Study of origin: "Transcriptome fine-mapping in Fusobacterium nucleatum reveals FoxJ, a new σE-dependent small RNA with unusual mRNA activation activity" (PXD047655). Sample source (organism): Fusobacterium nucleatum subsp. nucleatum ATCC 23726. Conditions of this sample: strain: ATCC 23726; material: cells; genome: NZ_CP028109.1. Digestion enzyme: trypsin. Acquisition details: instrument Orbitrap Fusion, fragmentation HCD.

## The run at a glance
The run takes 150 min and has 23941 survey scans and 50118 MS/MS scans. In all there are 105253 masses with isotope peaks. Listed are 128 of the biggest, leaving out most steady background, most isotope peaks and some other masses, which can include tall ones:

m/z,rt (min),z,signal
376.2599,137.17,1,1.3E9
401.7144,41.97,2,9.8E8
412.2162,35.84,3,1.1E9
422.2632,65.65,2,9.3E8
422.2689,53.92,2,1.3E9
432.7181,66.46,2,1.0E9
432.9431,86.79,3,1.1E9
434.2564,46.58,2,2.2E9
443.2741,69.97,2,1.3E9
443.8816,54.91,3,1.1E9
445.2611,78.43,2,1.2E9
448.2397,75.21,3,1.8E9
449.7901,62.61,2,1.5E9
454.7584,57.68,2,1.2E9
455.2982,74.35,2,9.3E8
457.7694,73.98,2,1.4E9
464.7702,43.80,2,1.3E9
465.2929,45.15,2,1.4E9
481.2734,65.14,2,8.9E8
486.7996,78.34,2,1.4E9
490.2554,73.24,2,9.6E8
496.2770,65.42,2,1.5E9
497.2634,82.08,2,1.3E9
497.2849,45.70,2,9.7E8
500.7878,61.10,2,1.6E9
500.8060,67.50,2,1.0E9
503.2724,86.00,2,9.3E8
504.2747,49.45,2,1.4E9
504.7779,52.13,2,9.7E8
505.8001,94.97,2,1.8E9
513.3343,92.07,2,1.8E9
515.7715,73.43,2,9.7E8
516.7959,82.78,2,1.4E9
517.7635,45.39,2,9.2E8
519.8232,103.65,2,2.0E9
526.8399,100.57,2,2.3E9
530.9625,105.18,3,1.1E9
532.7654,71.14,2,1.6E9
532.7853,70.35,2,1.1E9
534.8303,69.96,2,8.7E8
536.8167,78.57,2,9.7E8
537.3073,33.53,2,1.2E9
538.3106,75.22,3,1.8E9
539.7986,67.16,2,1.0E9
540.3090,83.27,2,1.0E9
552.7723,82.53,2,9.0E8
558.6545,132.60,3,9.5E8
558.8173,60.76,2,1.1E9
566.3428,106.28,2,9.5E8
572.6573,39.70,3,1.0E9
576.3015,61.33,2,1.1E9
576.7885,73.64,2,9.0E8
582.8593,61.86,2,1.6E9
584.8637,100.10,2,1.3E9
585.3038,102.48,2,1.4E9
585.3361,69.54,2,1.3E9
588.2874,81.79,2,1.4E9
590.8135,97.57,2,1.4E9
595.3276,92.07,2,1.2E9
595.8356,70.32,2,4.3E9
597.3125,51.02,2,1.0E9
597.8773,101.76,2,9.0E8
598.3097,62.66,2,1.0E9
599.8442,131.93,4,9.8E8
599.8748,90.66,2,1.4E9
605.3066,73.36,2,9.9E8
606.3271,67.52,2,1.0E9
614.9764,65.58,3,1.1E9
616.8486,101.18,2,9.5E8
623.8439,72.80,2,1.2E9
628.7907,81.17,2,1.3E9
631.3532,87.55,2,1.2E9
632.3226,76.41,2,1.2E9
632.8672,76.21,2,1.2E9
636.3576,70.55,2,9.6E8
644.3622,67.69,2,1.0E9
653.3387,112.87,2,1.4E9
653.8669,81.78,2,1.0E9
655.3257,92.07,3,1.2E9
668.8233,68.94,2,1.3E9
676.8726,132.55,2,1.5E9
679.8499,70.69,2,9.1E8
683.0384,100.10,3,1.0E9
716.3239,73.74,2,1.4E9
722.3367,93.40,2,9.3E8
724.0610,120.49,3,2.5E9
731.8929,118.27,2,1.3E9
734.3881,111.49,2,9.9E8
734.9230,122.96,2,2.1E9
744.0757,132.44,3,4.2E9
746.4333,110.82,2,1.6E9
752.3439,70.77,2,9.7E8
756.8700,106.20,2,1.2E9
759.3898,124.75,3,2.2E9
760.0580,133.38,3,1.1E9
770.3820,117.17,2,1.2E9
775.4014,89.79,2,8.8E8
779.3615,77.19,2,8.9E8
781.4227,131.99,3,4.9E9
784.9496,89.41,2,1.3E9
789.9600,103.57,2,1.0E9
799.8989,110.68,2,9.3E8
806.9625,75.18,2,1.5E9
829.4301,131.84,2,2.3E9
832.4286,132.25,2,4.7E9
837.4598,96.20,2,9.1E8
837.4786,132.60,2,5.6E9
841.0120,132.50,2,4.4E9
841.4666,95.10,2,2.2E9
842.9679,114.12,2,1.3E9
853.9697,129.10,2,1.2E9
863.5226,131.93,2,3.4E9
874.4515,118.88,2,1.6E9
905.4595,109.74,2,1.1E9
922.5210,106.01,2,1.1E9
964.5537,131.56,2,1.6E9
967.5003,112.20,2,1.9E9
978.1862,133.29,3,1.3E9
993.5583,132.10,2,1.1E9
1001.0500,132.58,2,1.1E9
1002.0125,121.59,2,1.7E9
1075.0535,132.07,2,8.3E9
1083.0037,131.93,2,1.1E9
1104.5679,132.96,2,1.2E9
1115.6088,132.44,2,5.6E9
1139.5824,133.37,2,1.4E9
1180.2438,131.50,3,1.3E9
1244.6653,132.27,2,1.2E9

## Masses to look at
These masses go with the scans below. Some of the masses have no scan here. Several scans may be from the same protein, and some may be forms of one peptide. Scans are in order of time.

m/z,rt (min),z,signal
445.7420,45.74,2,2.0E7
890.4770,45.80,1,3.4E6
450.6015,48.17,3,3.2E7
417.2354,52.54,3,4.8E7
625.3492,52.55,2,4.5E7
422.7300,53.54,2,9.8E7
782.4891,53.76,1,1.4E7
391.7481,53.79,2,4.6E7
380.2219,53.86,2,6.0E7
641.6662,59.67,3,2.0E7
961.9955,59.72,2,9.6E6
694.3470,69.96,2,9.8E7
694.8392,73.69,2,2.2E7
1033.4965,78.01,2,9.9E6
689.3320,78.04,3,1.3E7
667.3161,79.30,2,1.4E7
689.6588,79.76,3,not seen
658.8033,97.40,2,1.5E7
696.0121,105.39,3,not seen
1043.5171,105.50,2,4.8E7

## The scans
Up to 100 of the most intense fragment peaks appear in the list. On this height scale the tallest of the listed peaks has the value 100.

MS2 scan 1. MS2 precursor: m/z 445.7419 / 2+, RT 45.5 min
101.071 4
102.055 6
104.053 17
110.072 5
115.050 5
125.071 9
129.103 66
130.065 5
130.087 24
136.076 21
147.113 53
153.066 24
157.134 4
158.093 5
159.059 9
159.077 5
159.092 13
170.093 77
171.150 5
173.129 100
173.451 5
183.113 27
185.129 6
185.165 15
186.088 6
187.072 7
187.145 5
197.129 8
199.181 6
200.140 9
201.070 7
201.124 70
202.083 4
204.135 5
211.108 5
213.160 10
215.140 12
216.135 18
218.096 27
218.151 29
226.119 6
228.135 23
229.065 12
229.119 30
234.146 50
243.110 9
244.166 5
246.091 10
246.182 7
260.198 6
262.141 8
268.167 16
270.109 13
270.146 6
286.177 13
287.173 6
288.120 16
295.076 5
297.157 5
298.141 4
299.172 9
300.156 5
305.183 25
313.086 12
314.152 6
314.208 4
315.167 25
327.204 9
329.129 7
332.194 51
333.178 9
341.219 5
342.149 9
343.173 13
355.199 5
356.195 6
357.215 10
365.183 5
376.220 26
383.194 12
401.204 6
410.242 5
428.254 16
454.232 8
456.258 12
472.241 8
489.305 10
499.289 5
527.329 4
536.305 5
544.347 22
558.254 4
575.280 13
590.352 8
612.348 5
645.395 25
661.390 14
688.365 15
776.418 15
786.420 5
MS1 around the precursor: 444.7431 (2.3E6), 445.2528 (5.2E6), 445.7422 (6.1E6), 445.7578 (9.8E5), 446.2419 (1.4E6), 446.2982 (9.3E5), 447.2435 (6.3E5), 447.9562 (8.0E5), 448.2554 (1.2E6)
Interpreted peaks: 104.053: immonium M; 129.103: y1-18; 130.087: y1-17; 147.113: y1; 200.140: y2-18; 201.124: y2-17; 218.096: a2; 218.151: y2; 229.065: b2-17; 246.091: b2; 299.172: internal-INA; 315.167: y3-17; 327.204: internal-VIN; 329.129: b3-18; 332.194: y3; 428.254: y4-17; 544.347: y5; 645.395: y6
Top hit: NMTVINAK
Posterior probability: 0.99
Further peaks fit a co-eluting peptide: SLLNQADK, 2+, precursor 444.74. Ions: 262.141: y2; 314.208: b3; 333.178: y3; 575.280: y5; 688.365: y6

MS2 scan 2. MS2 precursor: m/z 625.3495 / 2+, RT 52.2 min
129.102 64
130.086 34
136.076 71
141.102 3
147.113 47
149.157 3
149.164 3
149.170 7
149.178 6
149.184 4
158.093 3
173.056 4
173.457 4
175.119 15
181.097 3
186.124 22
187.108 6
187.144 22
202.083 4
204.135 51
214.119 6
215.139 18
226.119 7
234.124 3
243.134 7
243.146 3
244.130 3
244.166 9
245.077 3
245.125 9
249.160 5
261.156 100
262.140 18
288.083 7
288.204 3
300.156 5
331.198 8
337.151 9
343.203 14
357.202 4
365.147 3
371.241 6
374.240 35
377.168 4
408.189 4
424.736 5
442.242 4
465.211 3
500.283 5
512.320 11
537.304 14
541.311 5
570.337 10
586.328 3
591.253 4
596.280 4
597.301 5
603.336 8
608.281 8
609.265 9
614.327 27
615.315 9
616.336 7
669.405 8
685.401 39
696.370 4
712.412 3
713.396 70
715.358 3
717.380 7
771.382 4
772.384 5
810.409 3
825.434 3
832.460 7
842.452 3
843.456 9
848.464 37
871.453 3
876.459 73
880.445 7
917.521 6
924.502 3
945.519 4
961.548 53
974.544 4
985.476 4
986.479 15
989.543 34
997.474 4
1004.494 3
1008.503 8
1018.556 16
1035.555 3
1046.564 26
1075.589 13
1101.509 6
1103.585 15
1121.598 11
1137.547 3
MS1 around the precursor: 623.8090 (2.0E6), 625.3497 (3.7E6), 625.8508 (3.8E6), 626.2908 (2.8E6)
Interpreted peaks: 129.102: y1-18; 130.086: y1-17; 136.076: immonium Y; 147.113: y1; 186.124: y2-18; 187.108: y2-17; 187.144: a2; 204.135: y2; 214.119: internal-NV; 215.139: b2; 243.146: y3-18; 244.130: y3-17; 261.156: y3; 357.202: b6^2; 371.241: b3; 374.240: y4; 500.283: b4; 537.304: y5; 586.328: a5; 597.301: b5-17; 614.327: b5; 685.401: a6; 696.370: b6-17; 713.396: b6; 848.464: a7; 876.459: b7; 961.548: a8; 989.543: b8; 1035.555: y9; 1046.564: b9; 1075.589: a10; 1103.585: b10
Top hit: TIRENVYLGGK
Posterior probability: 0.50
Alternatives: TIRENVYIGGK (0.50)

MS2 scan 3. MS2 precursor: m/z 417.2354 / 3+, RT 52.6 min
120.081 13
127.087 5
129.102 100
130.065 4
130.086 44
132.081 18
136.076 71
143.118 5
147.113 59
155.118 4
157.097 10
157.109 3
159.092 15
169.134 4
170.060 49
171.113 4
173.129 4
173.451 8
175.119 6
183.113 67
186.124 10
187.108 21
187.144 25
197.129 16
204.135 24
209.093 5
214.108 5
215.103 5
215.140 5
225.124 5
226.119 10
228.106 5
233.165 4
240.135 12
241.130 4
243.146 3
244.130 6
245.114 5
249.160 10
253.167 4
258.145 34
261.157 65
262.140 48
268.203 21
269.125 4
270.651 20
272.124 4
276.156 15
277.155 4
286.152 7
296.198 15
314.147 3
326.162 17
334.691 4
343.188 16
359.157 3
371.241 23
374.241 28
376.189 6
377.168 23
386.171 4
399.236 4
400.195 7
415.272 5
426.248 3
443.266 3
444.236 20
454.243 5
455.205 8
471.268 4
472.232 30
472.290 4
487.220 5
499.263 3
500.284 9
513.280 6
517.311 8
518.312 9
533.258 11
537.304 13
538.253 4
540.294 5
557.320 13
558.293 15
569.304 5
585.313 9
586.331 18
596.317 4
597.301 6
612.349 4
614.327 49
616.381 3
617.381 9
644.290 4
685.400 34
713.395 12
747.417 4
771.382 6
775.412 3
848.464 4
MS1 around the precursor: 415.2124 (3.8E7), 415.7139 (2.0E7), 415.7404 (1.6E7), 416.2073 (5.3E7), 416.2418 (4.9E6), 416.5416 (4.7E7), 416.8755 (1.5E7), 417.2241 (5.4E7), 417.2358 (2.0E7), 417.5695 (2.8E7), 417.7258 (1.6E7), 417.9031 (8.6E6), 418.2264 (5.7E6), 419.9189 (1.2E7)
Interpreted peaks: 129.102: y1-18; 130.086: y1-17; 136.076: immonium Y; 147.113: y1; 186.124: b3^2; 187.108: y2-17; 187.144: a2; 197.129: b2-18; 204.135: y2; 215.140: b2; 243.146: y3-18; 244.130: y3-17; 261.157: y3; 371.241: b3; 374.241: y4; 399.236: internal-IRE; 400.195: internal-REN; 472.290: a4; 499.263: internal-RENV; 500.284: b4; 513.280: internal-IREN; 537.304: y5; 586.331: a5; 596.317: b5-18; 597.301: b5-17; 614.327: b5; 685.400: a6; 713.395: b6
Top hit: TIRENVYLGGK
Posterior probability: 0.50
Alternatives: TIRENVYIGGK (0.50)
Further peaks fit a co-eluting peptide: WREIEGVDDK, 3+, precursor 416.21. Ions: 262.140: y2; 343.188: b2; 377.168: y3; 472.232: b3; 533.258: y5; 585.313: b4; 771.382: b6

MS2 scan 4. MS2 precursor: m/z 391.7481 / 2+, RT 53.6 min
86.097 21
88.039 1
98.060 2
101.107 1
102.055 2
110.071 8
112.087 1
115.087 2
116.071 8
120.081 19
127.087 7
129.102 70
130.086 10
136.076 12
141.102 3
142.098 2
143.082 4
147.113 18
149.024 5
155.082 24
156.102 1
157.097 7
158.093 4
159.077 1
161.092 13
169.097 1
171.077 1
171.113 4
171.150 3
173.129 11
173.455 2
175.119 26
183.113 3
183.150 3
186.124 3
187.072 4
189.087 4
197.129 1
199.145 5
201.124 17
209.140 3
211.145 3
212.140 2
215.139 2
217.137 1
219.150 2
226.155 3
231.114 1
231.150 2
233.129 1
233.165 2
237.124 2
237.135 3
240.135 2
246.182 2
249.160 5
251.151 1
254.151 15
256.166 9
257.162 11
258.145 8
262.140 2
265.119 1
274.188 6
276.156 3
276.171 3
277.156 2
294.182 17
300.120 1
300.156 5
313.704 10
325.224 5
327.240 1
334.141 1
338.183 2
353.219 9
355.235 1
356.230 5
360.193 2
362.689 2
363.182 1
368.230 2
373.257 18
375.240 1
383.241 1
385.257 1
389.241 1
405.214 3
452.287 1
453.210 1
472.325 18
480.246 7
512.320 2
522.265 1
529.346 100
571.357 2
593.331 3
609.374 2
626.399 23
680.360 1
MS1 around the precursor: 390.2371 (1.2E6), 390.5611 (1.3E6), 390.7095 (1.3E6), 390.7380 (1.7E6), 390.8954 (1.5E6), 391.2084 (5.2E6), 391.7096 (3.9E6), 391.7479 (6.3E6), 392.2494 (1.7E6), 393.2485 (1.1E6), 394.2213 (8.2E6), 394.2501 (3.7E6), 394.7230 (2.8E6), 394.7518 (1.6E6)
Interpreted peaks: 112.087: immonium R-17; 127.087: internal-PG-28; 129.102: a2; 155.082: internal-PG; 157.097: b2; 158.093: y1-17; 171.150: internal-VV-28; 175.119: y1; 197.129: internal-VP; 199.145: internal-VV; 226.155: a3; 254.151: b3; 256.166: internal-GVV; 257.162: y2-17; 274.188: y2; 313.704: y6^2; 353.219: internal-VPGV; 355.235: internal-GVVV; 356.230: y3-17; 373.257: y3; 452.287: internal-PGVVV; 472.325: y4; 512.320: y5-17; 529.346: y5; 609.374: y6-17; 626.399: y6
Top hit: GVPGVVVR
Posterior probability: 0.99

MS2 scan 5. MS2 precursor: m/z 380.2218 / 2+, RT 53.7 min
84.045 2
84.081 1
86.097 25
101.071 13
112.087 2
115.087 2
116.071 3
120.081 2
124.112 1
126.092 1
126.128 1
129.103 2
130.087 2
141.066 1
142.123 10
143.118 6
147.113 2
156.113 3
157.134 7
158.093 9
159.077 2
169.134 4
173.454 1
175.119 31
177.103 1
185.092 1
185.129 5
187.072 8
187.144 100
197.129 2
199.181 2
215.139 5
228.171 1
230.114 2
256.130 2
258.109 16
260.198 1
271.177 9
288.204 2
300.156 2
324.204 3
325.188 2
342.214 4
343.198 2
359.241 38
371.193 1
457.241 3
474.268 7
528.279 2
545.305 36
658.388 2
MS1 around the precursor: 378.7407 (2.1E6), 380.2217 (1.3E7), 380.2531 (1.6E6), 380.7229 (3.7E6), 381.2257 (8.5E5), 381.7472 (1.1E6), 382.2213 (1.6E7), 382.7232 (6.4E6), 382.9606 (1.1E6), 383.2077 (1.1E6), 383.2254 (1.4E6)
Interpreted peaks: 86.097: immonium L/I; 112.087: immonium R-17; 157.134: internal-IA-28; 158.093: y1-17; 159.077: internal-AD-28; 175.119: y1; 185.129: internal-IA; 187.072: internal-AD; 187.144: a2; 197.129: b2-18; 215.139: b2; 258.109: internal-ADA; 271.177: y2-17; 288.204: y2; 300.156: internal-IAD; 342.214: y3-17; 359.241: y3; 371.193: internal-IADA; 457.241: y4-17; 474.268: y4; 528.279: y5-17; 545.305: y5; 658.388: y6
Top hit: TIADALR
Posterior probability: 0.99

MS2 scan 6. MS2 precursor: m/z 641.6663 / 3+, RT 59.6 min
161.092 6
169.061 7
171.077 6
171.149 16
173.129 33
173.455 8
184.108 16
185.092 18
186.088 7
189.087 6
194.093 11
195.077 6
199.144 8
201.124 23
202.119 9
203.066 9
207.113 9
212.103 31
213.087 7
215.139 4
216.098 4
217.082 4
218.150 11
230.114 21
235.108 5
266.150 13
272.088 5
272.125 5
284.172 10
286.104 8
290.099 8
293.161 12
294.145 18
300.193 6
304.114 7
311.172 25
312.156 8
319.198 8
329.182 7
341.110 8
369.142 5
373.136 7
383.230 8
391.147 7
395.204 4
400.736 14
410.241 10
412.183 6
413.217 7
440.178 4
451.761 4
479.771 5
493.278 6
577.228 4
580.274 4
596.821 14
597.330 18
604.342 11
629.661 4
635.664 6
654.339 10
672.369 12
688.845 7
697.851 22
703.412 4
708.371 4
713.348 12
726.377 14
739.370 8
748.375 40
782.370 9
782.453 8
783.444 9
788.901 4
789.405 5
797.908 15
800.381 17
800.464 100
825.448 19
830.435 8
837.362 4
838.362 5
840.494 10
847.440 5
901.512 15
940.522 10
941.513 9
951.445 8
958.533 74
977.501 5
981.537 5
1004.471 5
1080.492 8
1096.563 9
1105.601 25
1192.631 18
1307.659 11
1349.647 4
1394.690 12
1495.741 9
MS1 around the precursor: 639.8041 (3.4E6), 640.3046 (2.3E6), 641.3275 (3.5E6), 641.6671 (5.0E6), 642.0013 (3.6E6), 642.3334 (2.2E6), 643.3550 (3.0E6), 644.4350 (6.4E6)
Interpreted peaks: 161.092: internal-TS-28; 171.077: internal-TS-18; 171.149: internal-VV-28; 189.087: internal-TS; 199.144: internal-VV; 201.124: y2-17; 202.119: a2; 203.066: internal-SD; 207.113: internal-SF-28; 212.103: b2-18; 213.087: b2-17; 218.150: y2; 230.114: b2; 235.108: internal-SF; 272.088: internal-SDS-18; 286.104: internal-TSD-18; 290.099: internal-SDS; 300.193: internal-TVV; 304.114: internal-TSD; 311.172: b3-18; 312.156: b3-17; 319.198: y3; 329.182: b3; 391.147: internal-TSDS; 400.736: y7^2; 410.241: b4-18; 479.771: y9^2; 596.821: y11^2; 604.342: y5; 635.664: parent-18^3; 654.339: y12^2; 688.845: y13-18^2; 697.851: y13^2; 703.412: y6; 713.348: b7-18; 739.370: y14-18^2; 748.375: y14^2; 782.453: y7-18; 783.444: y7-17; 788.901: y15-18^2; 789.405: y15-18^2 13C; 797.908: y15^2; 800.381: b8-18; 800.464: y7; 847.440: y16^2; 901.512: y8; 940.522: y9-18; 941.513: y9-17; 958.533: y9; 1004.471: b10-18; 1105.601: y10; 1192.631: y11; 1307.659: y12; 1394.690: y13; 1495.741: y14
Top hit: QTVVTSDSFGTPVRETAK
Posterior probability: 0.99

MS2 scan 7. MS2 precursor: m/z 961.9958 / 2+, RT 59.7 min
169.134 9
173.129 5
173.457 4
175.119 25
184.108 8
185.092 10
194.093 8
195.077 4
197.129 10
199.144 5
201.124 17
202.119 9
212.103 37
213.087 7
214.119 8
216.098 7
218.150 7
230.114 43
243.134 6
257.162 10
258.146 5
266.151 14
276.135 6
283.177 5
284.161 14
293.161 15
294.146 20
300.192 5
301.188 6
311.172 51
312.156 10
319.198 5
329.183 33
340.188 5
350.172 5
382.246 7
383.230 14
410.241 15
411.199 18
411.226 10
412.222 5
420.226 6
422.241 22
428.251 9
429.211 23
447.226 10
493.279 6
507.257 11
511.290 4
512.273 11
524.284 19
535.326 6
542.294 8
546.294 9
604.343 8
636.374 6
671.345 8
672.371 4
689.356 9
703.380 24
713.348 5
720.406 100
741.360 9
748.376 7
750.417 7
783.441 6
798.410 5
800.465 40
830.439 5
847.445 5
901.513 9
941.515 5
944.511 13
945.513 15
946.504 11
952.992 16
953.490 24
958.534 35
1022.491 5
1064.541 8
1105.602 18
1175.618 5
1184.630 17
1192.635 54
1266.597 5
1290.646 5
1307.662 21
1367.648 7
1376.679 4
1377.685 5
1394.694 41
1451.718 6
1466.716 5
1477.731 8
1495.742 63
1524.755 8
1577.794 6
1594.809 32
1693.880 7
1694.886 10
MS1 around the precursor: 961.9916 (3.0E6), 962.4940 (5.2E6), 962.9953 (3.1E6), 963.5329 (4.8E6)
The same neutral mass as scan 6, in a different charge state and at about the same time. Shared peaks include scan 6's y9, y10, y11, y12, y13, y14, y14^2 and y16^2.
Interpreted peaks: 169.134: internal-PV-28; 197.129: internal-PV; 199.144: internal-VV; 201.124: y2-17; 202.119: a2; 212.103: b2-18; 213.087: b2-17; 218.150: y2; 230.114: b2; 300.192: internal-TVV; 301.188: a3; 311.172: b3-18; 312.156: b3-17; 319.198: y3; 329.183: b3; 410.241: b4-18; 411.226: b4-17; 428.251: b4; 511.290: b5-18; 512.273: b5-17; 604.343: y5; 713.348: b7-18; 748.376: y14^2; 783.441: y7-17; 800.465: y7; 847.445: y16^2; 901.513: y8; 941.515: y9-17; 952.992: parent-18^2; 953.490: parent-17^2; 958.534: y9; 1022.491: b10; 1105.602: y10; 1175.618: y11-17; 1192.635: y11; 1290.646: y12-17; 1307.662: y12; 1376.679: y13-18; 1377.685: y13-18 13C; 1394.694: y13; 1477.731: y14-18; 1495.742: y14; 1577.794: y15-17; 1594.809: y15; 1693.880: y16; 1694.886: y16 13C
Top hit: QTVVTSDSFGTPVRETAK
Posterior probability: 0.99

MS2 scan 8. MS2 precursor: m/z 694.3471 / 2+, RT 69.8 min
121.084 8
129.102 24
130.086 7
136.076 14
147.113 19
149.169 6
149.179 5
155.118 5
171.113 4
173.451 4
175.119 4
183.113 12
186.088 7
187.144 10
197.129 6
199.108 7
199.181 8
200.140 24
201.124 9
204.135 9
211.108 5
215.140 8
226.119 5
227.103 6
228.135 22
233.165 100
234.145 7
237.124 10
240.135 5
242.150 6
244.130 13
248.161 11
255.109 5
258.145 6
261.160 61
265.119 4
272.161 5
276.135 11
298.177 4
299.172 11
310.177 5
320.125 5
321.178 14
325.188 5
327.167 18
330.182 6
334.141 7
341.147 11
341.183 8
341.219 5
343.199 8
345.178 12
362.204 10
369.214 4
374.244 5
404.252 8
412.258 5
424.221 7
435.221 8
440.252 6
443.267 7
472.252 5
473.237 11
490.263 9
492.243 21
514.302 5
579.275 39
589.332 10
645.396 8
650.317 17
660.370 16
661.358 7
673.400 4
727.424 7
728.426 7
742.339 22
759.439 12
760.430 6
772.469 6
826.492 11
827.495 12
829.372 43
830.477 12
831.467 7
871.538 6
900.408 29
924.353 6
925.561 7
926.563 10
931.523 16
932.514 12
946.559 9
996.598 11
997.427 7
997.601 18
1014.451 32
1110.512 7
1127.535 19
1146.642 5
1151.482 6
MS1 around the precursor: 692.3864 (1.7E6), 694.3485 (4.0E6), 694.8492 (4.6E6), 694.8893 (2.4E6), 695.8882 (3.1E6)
Interpreted peaks: 129.102: y1-18; 130.086: y1-17; 136.076: immonium Y; 147.113: y1; 233.165: a2; 234.145: y2; 261.160: b2; 299.172: internal-LNA; 321.178: y3; 341.219: internal-LLN; 374.244: b3; 412.258: internal-LLNA; 435.221: y4; 492.243: y5; 579.275: y6; 742.339: y7; 829.372: y8; 900.408: y9; 997.427: y10-17; 1014.451: y10; 1110.512: y11-17; 1127.535: y11
Top hit: FLLNASYSGNSSK
Posterior probability: 0.99

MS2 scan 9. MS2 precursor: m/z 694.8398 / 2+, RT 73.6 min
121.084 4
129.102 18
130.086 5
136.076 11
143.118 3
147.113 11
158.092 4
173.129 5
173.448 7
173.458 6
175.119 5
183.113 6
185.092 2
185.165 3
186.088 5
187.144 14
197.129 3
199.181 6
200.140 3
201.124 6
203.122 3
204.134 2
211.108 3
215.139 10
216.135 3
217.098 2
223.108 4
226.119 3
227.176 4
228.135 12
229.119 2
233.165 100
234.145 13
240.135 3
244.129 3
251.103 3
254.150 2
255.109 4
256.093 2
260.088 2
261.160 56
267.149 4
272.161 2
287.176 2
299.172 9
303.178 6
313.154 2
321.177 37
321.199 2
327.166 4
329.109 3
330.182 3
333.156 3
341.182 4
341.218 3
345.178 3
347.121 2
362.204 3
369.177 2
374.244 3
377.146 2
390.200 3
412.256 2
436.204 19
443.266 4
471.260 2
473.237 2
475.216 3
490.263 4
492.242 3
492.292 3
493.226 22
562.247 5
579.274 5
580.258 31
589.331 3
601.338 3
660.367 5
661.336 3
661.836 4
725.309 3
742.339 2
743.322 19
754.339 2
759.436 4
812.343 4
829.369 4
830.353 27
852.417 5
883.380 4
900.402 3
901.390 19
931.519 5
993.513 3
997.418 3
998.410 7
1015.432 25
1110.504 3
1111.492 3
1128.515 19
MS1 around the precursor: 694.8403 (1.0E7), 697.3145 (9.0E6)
Compared with scan 8, this peptide measures about 0.99 Da heavier. Shared peaks include that scan's b2, b3, y1, y2 and y3. Shifted by that mass: scan 8's y4 to 436.204, y5 to 493.226, y6 to 580.258, y7 to 743.322, y8 to 830.353.
Interpreted peaks: 129.102: y1-18; 130.086: y1-17; 136.076: immonium Y; 147.113: y1; 158.092: internal-NA-28; 186.088: internal-NA; 199.181: internal-LL-28; 200.140: internal-LN-28; 216.135: y2-18; 223.108: internal-SY-28; 227.176: internal-LL; 228.135: internal-LN; 233.165: a2; 234.145: y2; 251.103: internal-SY; 260.088: internal-SGN[+0.9840]; 261.160: b2; 299.172: internal-LNA; 321.177: y3; 341.218: internal-LLN; 347.121: internal-SGN[+0.9840]S; 374.244: b3; 412.256: internal-LLNA; 436.204: y4; 471.260: b4-17; 475.216: y5-18; 493.226: y5; 562.247: y6-18; 580.258: y6; 725.309: y7-18; 743.322: y7; 812.343: y8-18; 830.353: y8; 883.380: y9-18; 901.390: y9; 997.418: y10-18; 998.410: y10-17; 1015.432: y10; 1110.504: y11-18; 1111.492: y11-17; 1128.515: y11
Top hit: FLLNASYSGN[+0.9840]SSK
Posterior probability: 0.99

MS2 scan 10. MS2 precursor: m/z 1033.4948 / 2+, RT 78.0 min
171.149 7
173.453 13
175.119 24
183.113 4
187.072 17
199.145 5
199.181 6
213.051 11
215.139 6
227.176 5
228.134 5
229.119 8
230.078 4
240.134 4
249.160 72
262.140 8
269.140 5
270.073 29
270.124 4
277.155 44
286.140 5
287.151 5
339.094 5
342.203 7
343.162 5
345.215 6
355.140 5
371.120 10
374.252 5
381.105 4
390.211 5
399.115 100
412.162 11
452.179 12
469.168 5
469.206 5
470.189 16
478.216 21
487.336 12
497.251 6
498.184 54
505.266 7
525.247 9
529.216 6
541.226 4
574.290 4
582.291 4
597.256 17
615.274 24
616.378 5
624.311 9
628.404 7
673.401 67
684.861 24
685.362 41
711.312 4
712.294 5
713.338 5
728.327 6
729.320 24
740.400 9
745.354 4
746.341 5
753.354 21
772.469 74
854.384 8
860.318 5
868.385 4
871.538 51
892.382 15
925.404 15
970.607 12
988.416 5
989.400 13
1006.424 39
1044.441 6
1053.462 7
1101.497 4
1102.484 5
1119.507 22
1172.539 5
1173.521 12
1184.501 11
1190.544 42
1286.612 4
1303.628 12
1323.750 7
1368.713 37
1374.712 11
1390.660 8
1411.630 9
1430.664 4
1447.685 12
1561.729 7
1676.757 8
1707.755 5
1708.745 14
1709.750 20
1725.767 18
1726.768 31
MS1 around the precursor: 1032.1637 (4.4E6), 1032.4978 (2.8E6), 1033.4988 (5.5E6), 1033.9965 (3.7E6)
Interpreted peaks: 249.160: a2; 262.140: y2; 277.155: b2; 342.203: internal-LLD; 343.162: internal-LDN; 469.168: internal-HSED; 478.216: y4; 505.266: b4; 529.216: internal-NYNH; 615.274: y5; 711.312: y6-18; 712.294: y6-17; 729.320: y6; 745.354: b7-18; 746.341: b7-17; 892.382: y7; 988.416: y8-18; 989.400: y8-17; 1006.424: y8; 1101.497: y9-18; 1102.484: y9-17; 1119.507: y9; 1172.539: y10-18; 1173.521: y10-17; 1190.544: y10; 1286.612: y11-17; 1303.628: y11; 1390.660: y12; 1430.664: y13-17; 1447.685: y13; 1561.729: y14; 1676.757: y15
Top hit: YLLDNGSIAINYNHSEDK
Posterior probability: 0.99

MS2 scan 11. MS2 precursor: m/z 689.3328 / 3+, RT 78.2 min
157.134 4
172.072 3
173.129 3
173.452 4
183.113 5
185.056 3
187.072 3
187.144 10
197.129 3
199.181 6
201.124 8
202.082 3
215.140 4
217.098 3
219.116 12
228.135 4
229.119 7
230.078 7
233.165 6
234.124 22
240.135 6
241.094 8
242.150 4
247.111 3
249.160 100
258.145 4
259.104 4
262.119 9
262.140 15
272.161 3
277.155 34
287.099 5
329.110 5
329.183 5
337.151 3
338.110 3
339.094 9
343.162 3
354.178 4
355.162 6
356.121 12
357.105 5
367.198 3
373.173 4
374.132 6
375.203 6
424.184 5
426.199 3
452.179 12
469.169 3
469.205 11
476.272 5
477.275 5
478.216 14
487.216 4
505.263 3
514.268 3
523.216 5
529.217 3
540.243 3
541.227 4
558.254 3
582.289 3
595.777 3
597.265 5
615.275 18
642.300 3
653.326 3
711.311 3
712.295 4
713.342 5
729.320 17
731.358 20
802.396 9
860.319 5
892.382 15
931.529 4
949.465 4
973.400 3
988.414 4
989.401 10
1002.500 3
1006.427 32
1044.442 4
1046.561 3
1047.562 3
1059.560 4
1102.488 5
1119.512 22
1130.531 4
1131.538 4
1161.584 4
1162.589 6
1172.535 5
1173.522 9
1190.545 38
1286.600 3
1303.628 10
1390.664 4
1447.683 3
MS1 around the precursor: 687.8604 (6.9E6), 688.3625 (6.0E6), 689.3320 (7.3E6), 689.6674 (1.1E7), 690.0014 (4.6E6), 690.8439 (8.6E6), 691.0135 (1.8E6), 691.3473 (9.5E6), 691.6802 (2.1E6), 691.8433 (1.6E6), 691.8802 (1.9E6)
Same neutral mass as scan 10, in a different charge state and at about the same time. Shared peaks include scan 10's y6, y7, y8, y9, y10, y11, y12 and y13.
Interpreted peaks: 172.072: internal-NG; 173.129: internal-SI-28; 183.113: internal-SI-18; 201.124: internal-SI; 202.082: internal-DN-28; 228.135: internal-IN; 229.119: internal-LD; 230.078: internal-DN; 240.135: internal-GSI-18; 241.094: internal-NGS-18; 249.160: a2; 258.145: internal-GSI; 259.104: internal-NGS; 262.140: y2; 272.161: internal-SIA; 277.155: b2; 287.099: internal-DNG; 329.183: internal-GSIA; 343.162: internal-LDN; 373.173: y3-18; 374.132: internal-DNGS; 469.169: internal-HSED; 477.275: a4; 478.216: y4; 505.263: b4; 529.217: internal-NYNH; 595.777: y10^2; 597.265: y5-18; 615.275: y5; 711.311: y6-18; 712.295: y6-17; 729.320: y6; 892.382: y7; 988.414: y8-18; 989.401: y8-17; 1006.427: y8; 1102.488: y9-17; 1119.512: y9; 1172.535: y10-18; 1173.522: y10-17; 1190.545: y10; 1286.600: y11-17; 1303.628: y11; 1390.664: y12; 1447.683: y13
Top hit: YLLDNGSIAINYNHSEDK
Posterior probability: 0.99

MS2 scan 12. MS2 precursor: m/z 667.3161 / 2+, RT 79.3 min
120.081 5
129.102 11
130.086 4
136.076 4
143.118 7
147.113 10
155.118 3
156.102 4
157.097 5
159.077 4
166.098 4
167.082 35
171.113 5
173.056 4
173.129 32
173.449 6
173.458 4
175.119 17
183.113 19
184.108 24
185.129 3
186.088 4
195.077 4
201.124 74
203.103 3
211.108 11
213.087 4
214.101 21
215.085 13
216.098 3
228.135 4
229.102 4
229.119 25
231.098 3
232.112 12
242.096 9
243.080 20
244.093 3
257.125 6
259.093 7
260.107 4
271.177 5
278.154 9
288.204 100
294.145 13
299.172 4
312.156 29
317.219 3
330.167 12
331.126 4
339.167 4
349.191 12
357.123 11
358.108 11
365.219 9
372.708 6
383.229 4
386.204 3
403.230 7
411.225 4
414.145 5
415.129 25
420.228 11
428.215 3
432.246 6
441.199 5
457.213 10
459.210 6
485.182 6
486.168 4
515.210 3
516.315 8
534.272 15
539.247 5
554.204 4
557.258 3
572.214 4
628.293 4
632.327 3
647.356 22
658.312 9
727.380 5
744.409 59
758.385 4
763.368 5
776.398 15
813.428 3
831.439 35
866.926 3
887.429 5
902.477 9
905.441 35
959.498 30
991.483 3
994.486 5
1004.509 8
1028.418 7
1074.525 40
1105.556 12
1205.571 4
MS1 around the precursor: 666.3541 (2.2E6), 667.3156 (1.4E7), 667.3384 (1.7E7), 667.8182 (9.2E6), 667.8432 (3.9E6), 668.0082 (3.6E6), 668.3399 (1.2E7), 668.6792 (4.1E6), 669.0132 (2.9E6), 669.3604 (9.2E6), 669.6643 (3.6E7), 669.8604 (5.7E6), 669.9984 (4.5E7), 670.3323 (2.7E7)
Interpreted peaks: 159.077: internal-AS; 173.056: internal-DG; 175.119: y1; 201.124: internal-LD-28; 216.098: internal-GAS; 229.102: internal-PM; 229.119: internal-LD; 232.112: a2; 242.096: b2-18; 243.080: b2-17; 244.093: internal-DGA; 260.107: b2; 271.177: y2-17; 288.204: y2; 331.126: internal-DGAS; 357.123: b3-18; 358.108: b3-17; 372.708: y6^2; 386.204: y3-17; 403.230: y3; 414.145: b4-18; 415.129: b4-17; 457.213: internal-PMLD; 485.182: b5-18; 486.168: b5-17; 516.315: y4; 572.214: b6-18; 647.356: y5; 658.312: parent-18^2; 727.380: y6-17; 744.409: y6; 813.428: y7-18; 831.439: y7; 902.477: y8; 959.498: y9; 1028.418: b10-18; 1074.525: y10; 1205.571: y11
Top hit: QMDGASPMLDLR
Posterior probability: 0.50
Alternatives: QMDGASPMIDLR (0.50)

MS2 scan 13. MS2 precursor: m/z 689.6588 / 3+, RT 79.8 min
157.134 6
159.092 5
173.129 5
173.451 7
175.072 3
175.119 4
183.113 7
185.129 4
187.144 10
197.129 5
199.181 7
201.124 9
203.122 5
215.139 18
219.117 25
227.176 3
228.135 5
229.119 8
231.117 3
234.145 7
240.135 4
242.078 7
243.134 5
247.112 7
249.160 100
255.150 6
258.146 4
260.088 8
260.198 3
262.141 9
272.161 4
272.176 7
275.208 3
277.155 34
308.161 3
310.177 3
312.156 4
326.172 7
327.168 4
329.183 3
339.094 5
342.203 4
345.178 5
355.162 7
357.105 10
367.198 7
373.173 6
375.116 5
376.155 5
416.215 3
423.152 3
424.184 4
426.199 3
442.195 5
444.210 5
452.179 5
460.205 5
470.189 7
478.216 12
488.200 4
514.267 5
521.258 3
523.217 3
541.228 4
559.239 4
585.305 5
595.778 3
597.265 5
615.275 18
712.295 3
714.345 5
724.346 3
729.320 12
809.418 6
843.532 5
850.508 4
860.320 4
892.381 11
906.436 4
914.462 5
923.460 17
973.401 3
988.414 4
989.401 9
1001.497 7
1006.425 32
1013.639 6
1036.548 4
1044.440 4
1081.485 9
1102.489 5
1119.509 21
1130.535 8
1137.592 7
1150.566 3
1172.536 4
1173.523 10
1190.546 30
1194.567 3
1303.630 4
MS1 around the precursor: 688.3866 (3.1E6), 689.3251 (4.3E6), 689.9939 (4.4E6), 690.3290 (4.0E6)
Against scan 11, the neutral mass is about 0.98 Da heavier. Recurring here: scan 11's y5, y6, y7, y8, y9, y10, y10^2 and y11.
Interpreted peaks: 157.134: internal-IA-28; 173.129: internal-SI-28; 183.113: internal-SI-18; 185.129: internal-IA; 199.181: internal-LL-28; 201.124: internal-SI; 227.176: internal-LL; 228.135: internal-IN; 229.119: internal-LD; 240.135: internal-GSI-18; 242.078: internal-N[+0.9840]GS-18; 249.160: a2; 258.146: internal-GSI; 260.088: internal-N[+0.9840]GS; 262.141: y2; 272.161: internal-SIA; 277.155: b2; 329.183: internal-GSIA; 342.203: internal-LLD; 373.173: y3-18; 375.116: internal-DN[+0.9840]GS; 460.205: y4-18; 478.216: y4; 595.778: y10^2; 597.265: y5-18; 615.275: y5; 712.295: y6-17; 724.346: y13^2; 729.320: y6; 892.381: y7; 988.414: y8-18; 989.401: y8-17; 1006.425: y8; 1102.489: y9-17; 1119.509: y9; 1172.536: y10-18; 1173.523: y10-17; 1190.546: y10; 1303.630: y11
Top hit: YLLDN[+0.9840]GSIAINYNHSEDK
Posterior probability: 0.95

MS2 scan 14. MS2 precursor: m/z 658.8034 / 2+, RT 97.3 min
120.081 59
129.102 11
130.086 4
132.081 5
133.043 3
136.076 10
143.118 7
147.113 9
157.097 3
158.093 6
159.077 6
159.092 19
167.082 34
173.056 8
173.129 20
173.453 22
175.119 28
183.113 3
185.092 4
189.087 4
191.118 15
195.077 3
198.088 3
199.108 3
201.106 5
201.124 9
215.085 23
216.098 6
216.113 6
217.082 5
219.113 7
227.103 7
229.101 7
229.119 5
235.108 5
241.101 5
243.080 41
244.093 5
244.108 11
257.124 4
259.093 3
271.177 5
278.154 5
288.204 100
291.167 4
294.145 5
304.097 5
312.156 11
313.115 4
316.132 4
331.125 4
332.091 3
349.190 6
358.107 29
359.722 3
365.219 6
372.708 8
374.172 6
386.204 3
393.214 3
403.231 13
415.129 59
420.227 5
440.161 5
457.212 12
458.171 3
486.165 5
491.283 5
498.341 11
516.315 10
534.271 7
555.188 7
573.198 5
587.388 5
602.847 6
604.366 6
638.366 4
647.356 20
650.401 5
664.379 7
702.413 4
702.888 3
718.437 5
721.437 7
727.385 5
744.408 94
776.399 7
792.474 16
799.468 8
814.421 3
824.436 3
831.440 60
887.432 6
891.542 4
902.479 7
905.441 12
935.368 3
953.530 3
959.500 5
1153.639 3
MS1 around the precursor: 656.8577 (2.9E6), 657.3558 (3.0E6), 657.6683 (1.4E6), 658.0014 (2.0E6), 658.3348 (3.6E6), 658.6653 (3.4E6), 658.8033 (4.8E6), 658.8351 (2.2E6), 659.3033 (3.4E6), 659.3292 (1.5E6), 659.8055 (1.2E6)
Interpreted peaks: 157.097: internal-SP-28; 158.093: y1-17; 159.077: internal-AS; 167.082: internal-SP-18; 173.056: internal-DG; 175.119: y1; 185.092: internal-SP; 198.088: internal-GAS-18; 201.106: internal-PM-28; 201.124: internal-LD-28; 215.085: a2; 216.098: internal-GAS; 229.101: internal-PM; 229.119: internal-LD; 243.080: b2; 244.093: internal-DGA; 271.177: y2-17; 288.204: y2; 304.097: internal-MDG; 316.132: internal-SPM; 331.125: internal-DGAS; 358.107: b3; 372.708: y6^2; 386.204: y3-17; 403.231: y3; 415.129: b4; 457.212: internal-PMLD; 458.171: a5; 486.165: b5; 516.315: y4; 555.188: b6-18; 573.198: b6; 647.356: y5; 727.385: y6-17; 744.408: y6; 814.421: y7-17; 831.440: y7; 902.479: y8; 959.500: y9
Top hit: [-17.0265]-QMDGASPMLDLR
Posterior probability: 0.50
Alternatives: [-17.0265]-QMDGASPMIDLR (0.50)

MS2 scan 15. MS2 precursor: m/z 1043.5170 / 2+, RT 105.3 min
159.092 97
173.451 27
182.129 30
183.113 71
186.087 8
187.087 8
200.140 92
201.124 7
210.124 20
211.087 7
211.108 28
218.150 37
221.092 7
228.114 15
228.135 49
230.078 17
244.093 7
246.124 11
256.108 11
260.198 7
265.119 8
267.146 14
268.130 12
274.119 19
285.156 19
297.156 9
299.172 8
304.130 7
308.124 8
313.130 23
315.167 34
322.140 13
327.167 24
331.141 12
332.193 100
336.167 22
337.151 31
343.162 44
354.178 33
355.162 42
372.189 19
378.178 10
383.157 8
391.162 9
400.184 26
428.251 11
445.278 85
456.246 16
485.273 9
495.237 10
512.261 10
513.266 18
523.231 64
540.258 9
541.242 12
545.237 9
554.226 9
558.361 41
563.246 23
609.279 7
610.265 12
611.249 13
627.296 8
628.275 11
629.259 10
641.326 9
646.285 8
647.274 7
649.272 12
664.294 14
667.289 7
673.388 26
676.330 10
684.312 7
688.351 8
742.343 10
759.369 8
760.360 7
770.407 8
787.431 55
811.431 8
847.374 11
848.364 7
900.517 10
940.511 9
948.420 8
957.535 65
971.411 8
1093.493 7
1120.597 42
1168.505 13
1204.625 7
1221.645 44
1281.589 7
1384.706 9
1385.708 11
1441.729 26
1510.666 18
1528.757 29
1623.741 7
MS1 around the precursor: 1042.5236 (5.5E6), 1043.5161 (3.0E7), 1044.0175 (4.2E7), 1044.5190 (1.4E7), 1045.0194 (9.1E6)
Interpreted peaks: 159.092: immonium W; 186.087: internal-NA; 200.140: a2; 201.124: y2-17; 210.124: b2-18; 211.108: b2-17; 218.150: y2; 221.092: internal-GY; 228.135: b2; 230.078: internal-ND; 246.124: internal-SW-28; 256.108: internal-SW-18; 265.119: internal-YT; 267.146: b3-18; 268.130: b3-17; 274.119: internal-SW; 285.156: b3; 299.172: internal-INA; 304.130: internal-GYT-18; 308.124: internal-SGY; 313.130: internal-GSW-18; 315.167: y3-17; 322.140: internal-GYT; 331.141: internal-GSW; 332.193: y3; 343.162: internal-IND; 354.178: b4-18; 355.162: b4-17; 372.189: b4; 400.184: internal-GIND; 428.251: y4-17; 445.278: y4; 456.246: internal-INDI; 540.258: b5-18; 541.242: b5-17; 558.361: y5; 627.296: b6-18; 628.275: b6-17; 673.388: y6; 684.312: b7-18; 770.407: y7-17; 787.431: y7; 847.374: b8-18; 848.364: b8-17; 900.517: y8; 940.511: y9-17; 948.420: b9-18; 957.535: y9; 1120.597: y10; 1168.505: b11-18; 1204.625: y11-17; 1221.645: y11; 1281.589: b12-18; 1384.706: y12; 1385.708: y12 13C; 1441.729: y13; 1510.666: b14-18; 1528.757: y14; 1623.741: b15-18
Top hit: QVGSWSGYTYGINDIINAK
Posterior probability: 0.99

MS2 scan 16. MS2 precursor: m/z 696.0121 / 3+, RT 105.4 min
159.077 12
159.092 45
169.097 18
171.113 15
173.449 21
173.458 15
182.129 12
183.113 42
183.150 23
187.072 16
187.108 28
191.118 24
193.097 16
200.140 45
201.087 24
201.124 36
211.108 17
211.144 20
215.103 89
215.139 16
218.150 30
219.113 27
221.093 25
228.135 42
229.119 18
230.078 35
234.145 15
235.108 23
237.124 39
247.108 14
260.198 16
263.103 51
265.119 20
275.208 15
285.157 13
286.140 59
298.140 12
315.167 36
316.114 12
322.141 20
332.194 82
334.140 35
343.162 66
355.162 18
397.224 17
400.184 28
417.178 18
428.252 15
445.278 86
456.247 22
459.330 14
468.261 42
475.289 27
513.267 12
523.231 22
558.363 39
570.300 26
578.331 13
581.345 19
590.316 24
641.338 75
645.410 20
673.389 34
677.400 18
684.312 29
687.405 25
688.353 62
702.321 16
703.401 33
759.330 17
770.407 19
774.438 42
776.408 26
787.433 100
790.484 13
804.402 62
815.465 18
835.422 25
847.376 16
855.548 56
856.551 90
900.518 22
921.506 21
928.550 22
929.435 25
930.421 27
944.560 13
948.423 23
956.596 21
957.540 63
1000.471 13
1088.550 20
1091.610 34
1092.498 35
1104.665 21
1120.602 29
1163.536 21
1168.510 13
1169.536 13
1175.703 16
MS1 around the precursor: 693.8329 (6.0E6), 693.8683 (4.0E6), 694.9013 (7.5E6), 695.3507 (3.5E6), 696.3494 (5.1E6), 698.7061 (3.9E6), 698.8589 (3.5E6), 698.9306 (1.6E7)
Same neutral mass as scan 15, at another charge and at about the same time. Recurring here: scan 15's y3, y4, y5, y6, y7, y8, y9 and y10.
Interpreted peaks: 159.092: immonium W; 200.140: a2; 201.124: y2-17; 211.108: b2-17; 218.150: y2; 228.135: b2; 285.157: b3; 315.167: y3-17; 322.141: internal-GYT; 332.194: y3; 343.162: internal-IND; 355.162: b4-17; 400.184: internal-GIND; 428.252: y4-17; 445.278: y4; 456.247: internal-INDI; 558.363: y5; 673.389: y6; 684.312: b7-18; 702.321: b7; 770.407: y7-17; 787.433: y7; 847.376: b8-18; 900.518: y8; 948.423: b9-18; 957.540: y9; 1120.602: y10; 1168.510: b11-18
Top hit: QVGSWSGYTYGINDIINAK
Posterior probability: 0.99

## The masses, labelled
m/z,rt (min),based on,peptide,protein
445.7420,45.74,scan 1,NMTVINAK,TonB-dependent receptor plug domain protein (D5RA78)
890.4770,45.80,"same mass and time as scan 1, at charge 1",NMTVINAK,TonB-dependent receptor plug domain protein (D5RA78)
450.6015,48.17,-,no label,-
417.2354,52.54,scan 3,TIRENVYLGGK (I or L uncertain),TonB-dependent receptor plug domain protein (D5RA78)
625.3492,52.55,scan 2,TIRENVYLGGK (I or L uncertain),TonB-dependent receptor plug domain protein (D5RA78)
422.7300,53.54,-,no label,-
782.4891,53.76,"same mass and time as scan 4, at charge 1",GVPGVVVR,TonB-dependent receptor plug domain protein (D5RA78)
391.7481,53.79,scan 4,GVPGVVVR,TonB-dependent receptor plug domain protein (D5RA78)
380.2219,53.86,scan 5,TIADALR,TonB-dependent receptor plug domain protein (D5RA78)
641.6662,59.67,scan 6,QTVVTSDSFGTPVRETAK,TonB-dependent receptor plug domain protein (D5RA78)
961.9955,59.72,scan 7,QTVVTSDSFGTPVRETAK,TonB-dependent receptor plug domain protein (D5RA78)
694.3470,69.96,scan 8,FLLNASYSGNSSK,TonB-dependent receptor plug domain protein (D5RA78)
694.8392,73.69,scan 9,FLLNASYSGN[+0.9840]SSK,TonB-dependent receptor plug domain protein (D5RA78)
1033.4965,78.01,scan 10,YLLDNGSIAINYNHSEDK,TonB-dependent receptor plug domain protein (D5RA78)
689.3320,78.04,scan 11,YLLDNGSIAINYNHSEDK,TonB-dependent receptor plug domain protein (D5RA78)
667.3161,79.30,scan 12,QMDGASPMLDLR (I or L uncertain),TonB-dependent receptor plug domain protein (D5RA78)
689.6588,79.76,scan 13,YLLDN[+0.9840]GSIAINYNHSEDK,TonB-dependent receptor plug domain protein (D5RA78)
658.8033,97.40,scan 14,[-17.0265]-QMDGASPMLDLR (I or L uncertain),TonB-dependent receptor plug domain protein (D5RA78)
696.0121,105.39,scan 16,QVGSWSGYTYGINDIINAK,TonB-dependent receptor plug domain protein (D5RA78)
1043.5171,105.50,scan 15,QVGSWSGYTYGINDIINAK,TonB-dependent receptor plug domain protein (D5RA78)

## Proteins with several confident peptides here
- Scans 1, 2, 3, 4, 5, 6, 7, 8, 9, 10, 11, 12, 13, 14, 15 and 16: 9 peptides of TonB-dependent receptor plug domain protein (HMPREF0397_0113, D5RA78). These scans cover residues 30-55, 64-90, 173-183, 188-200, 225-242 and 260-278 of its 657 residues.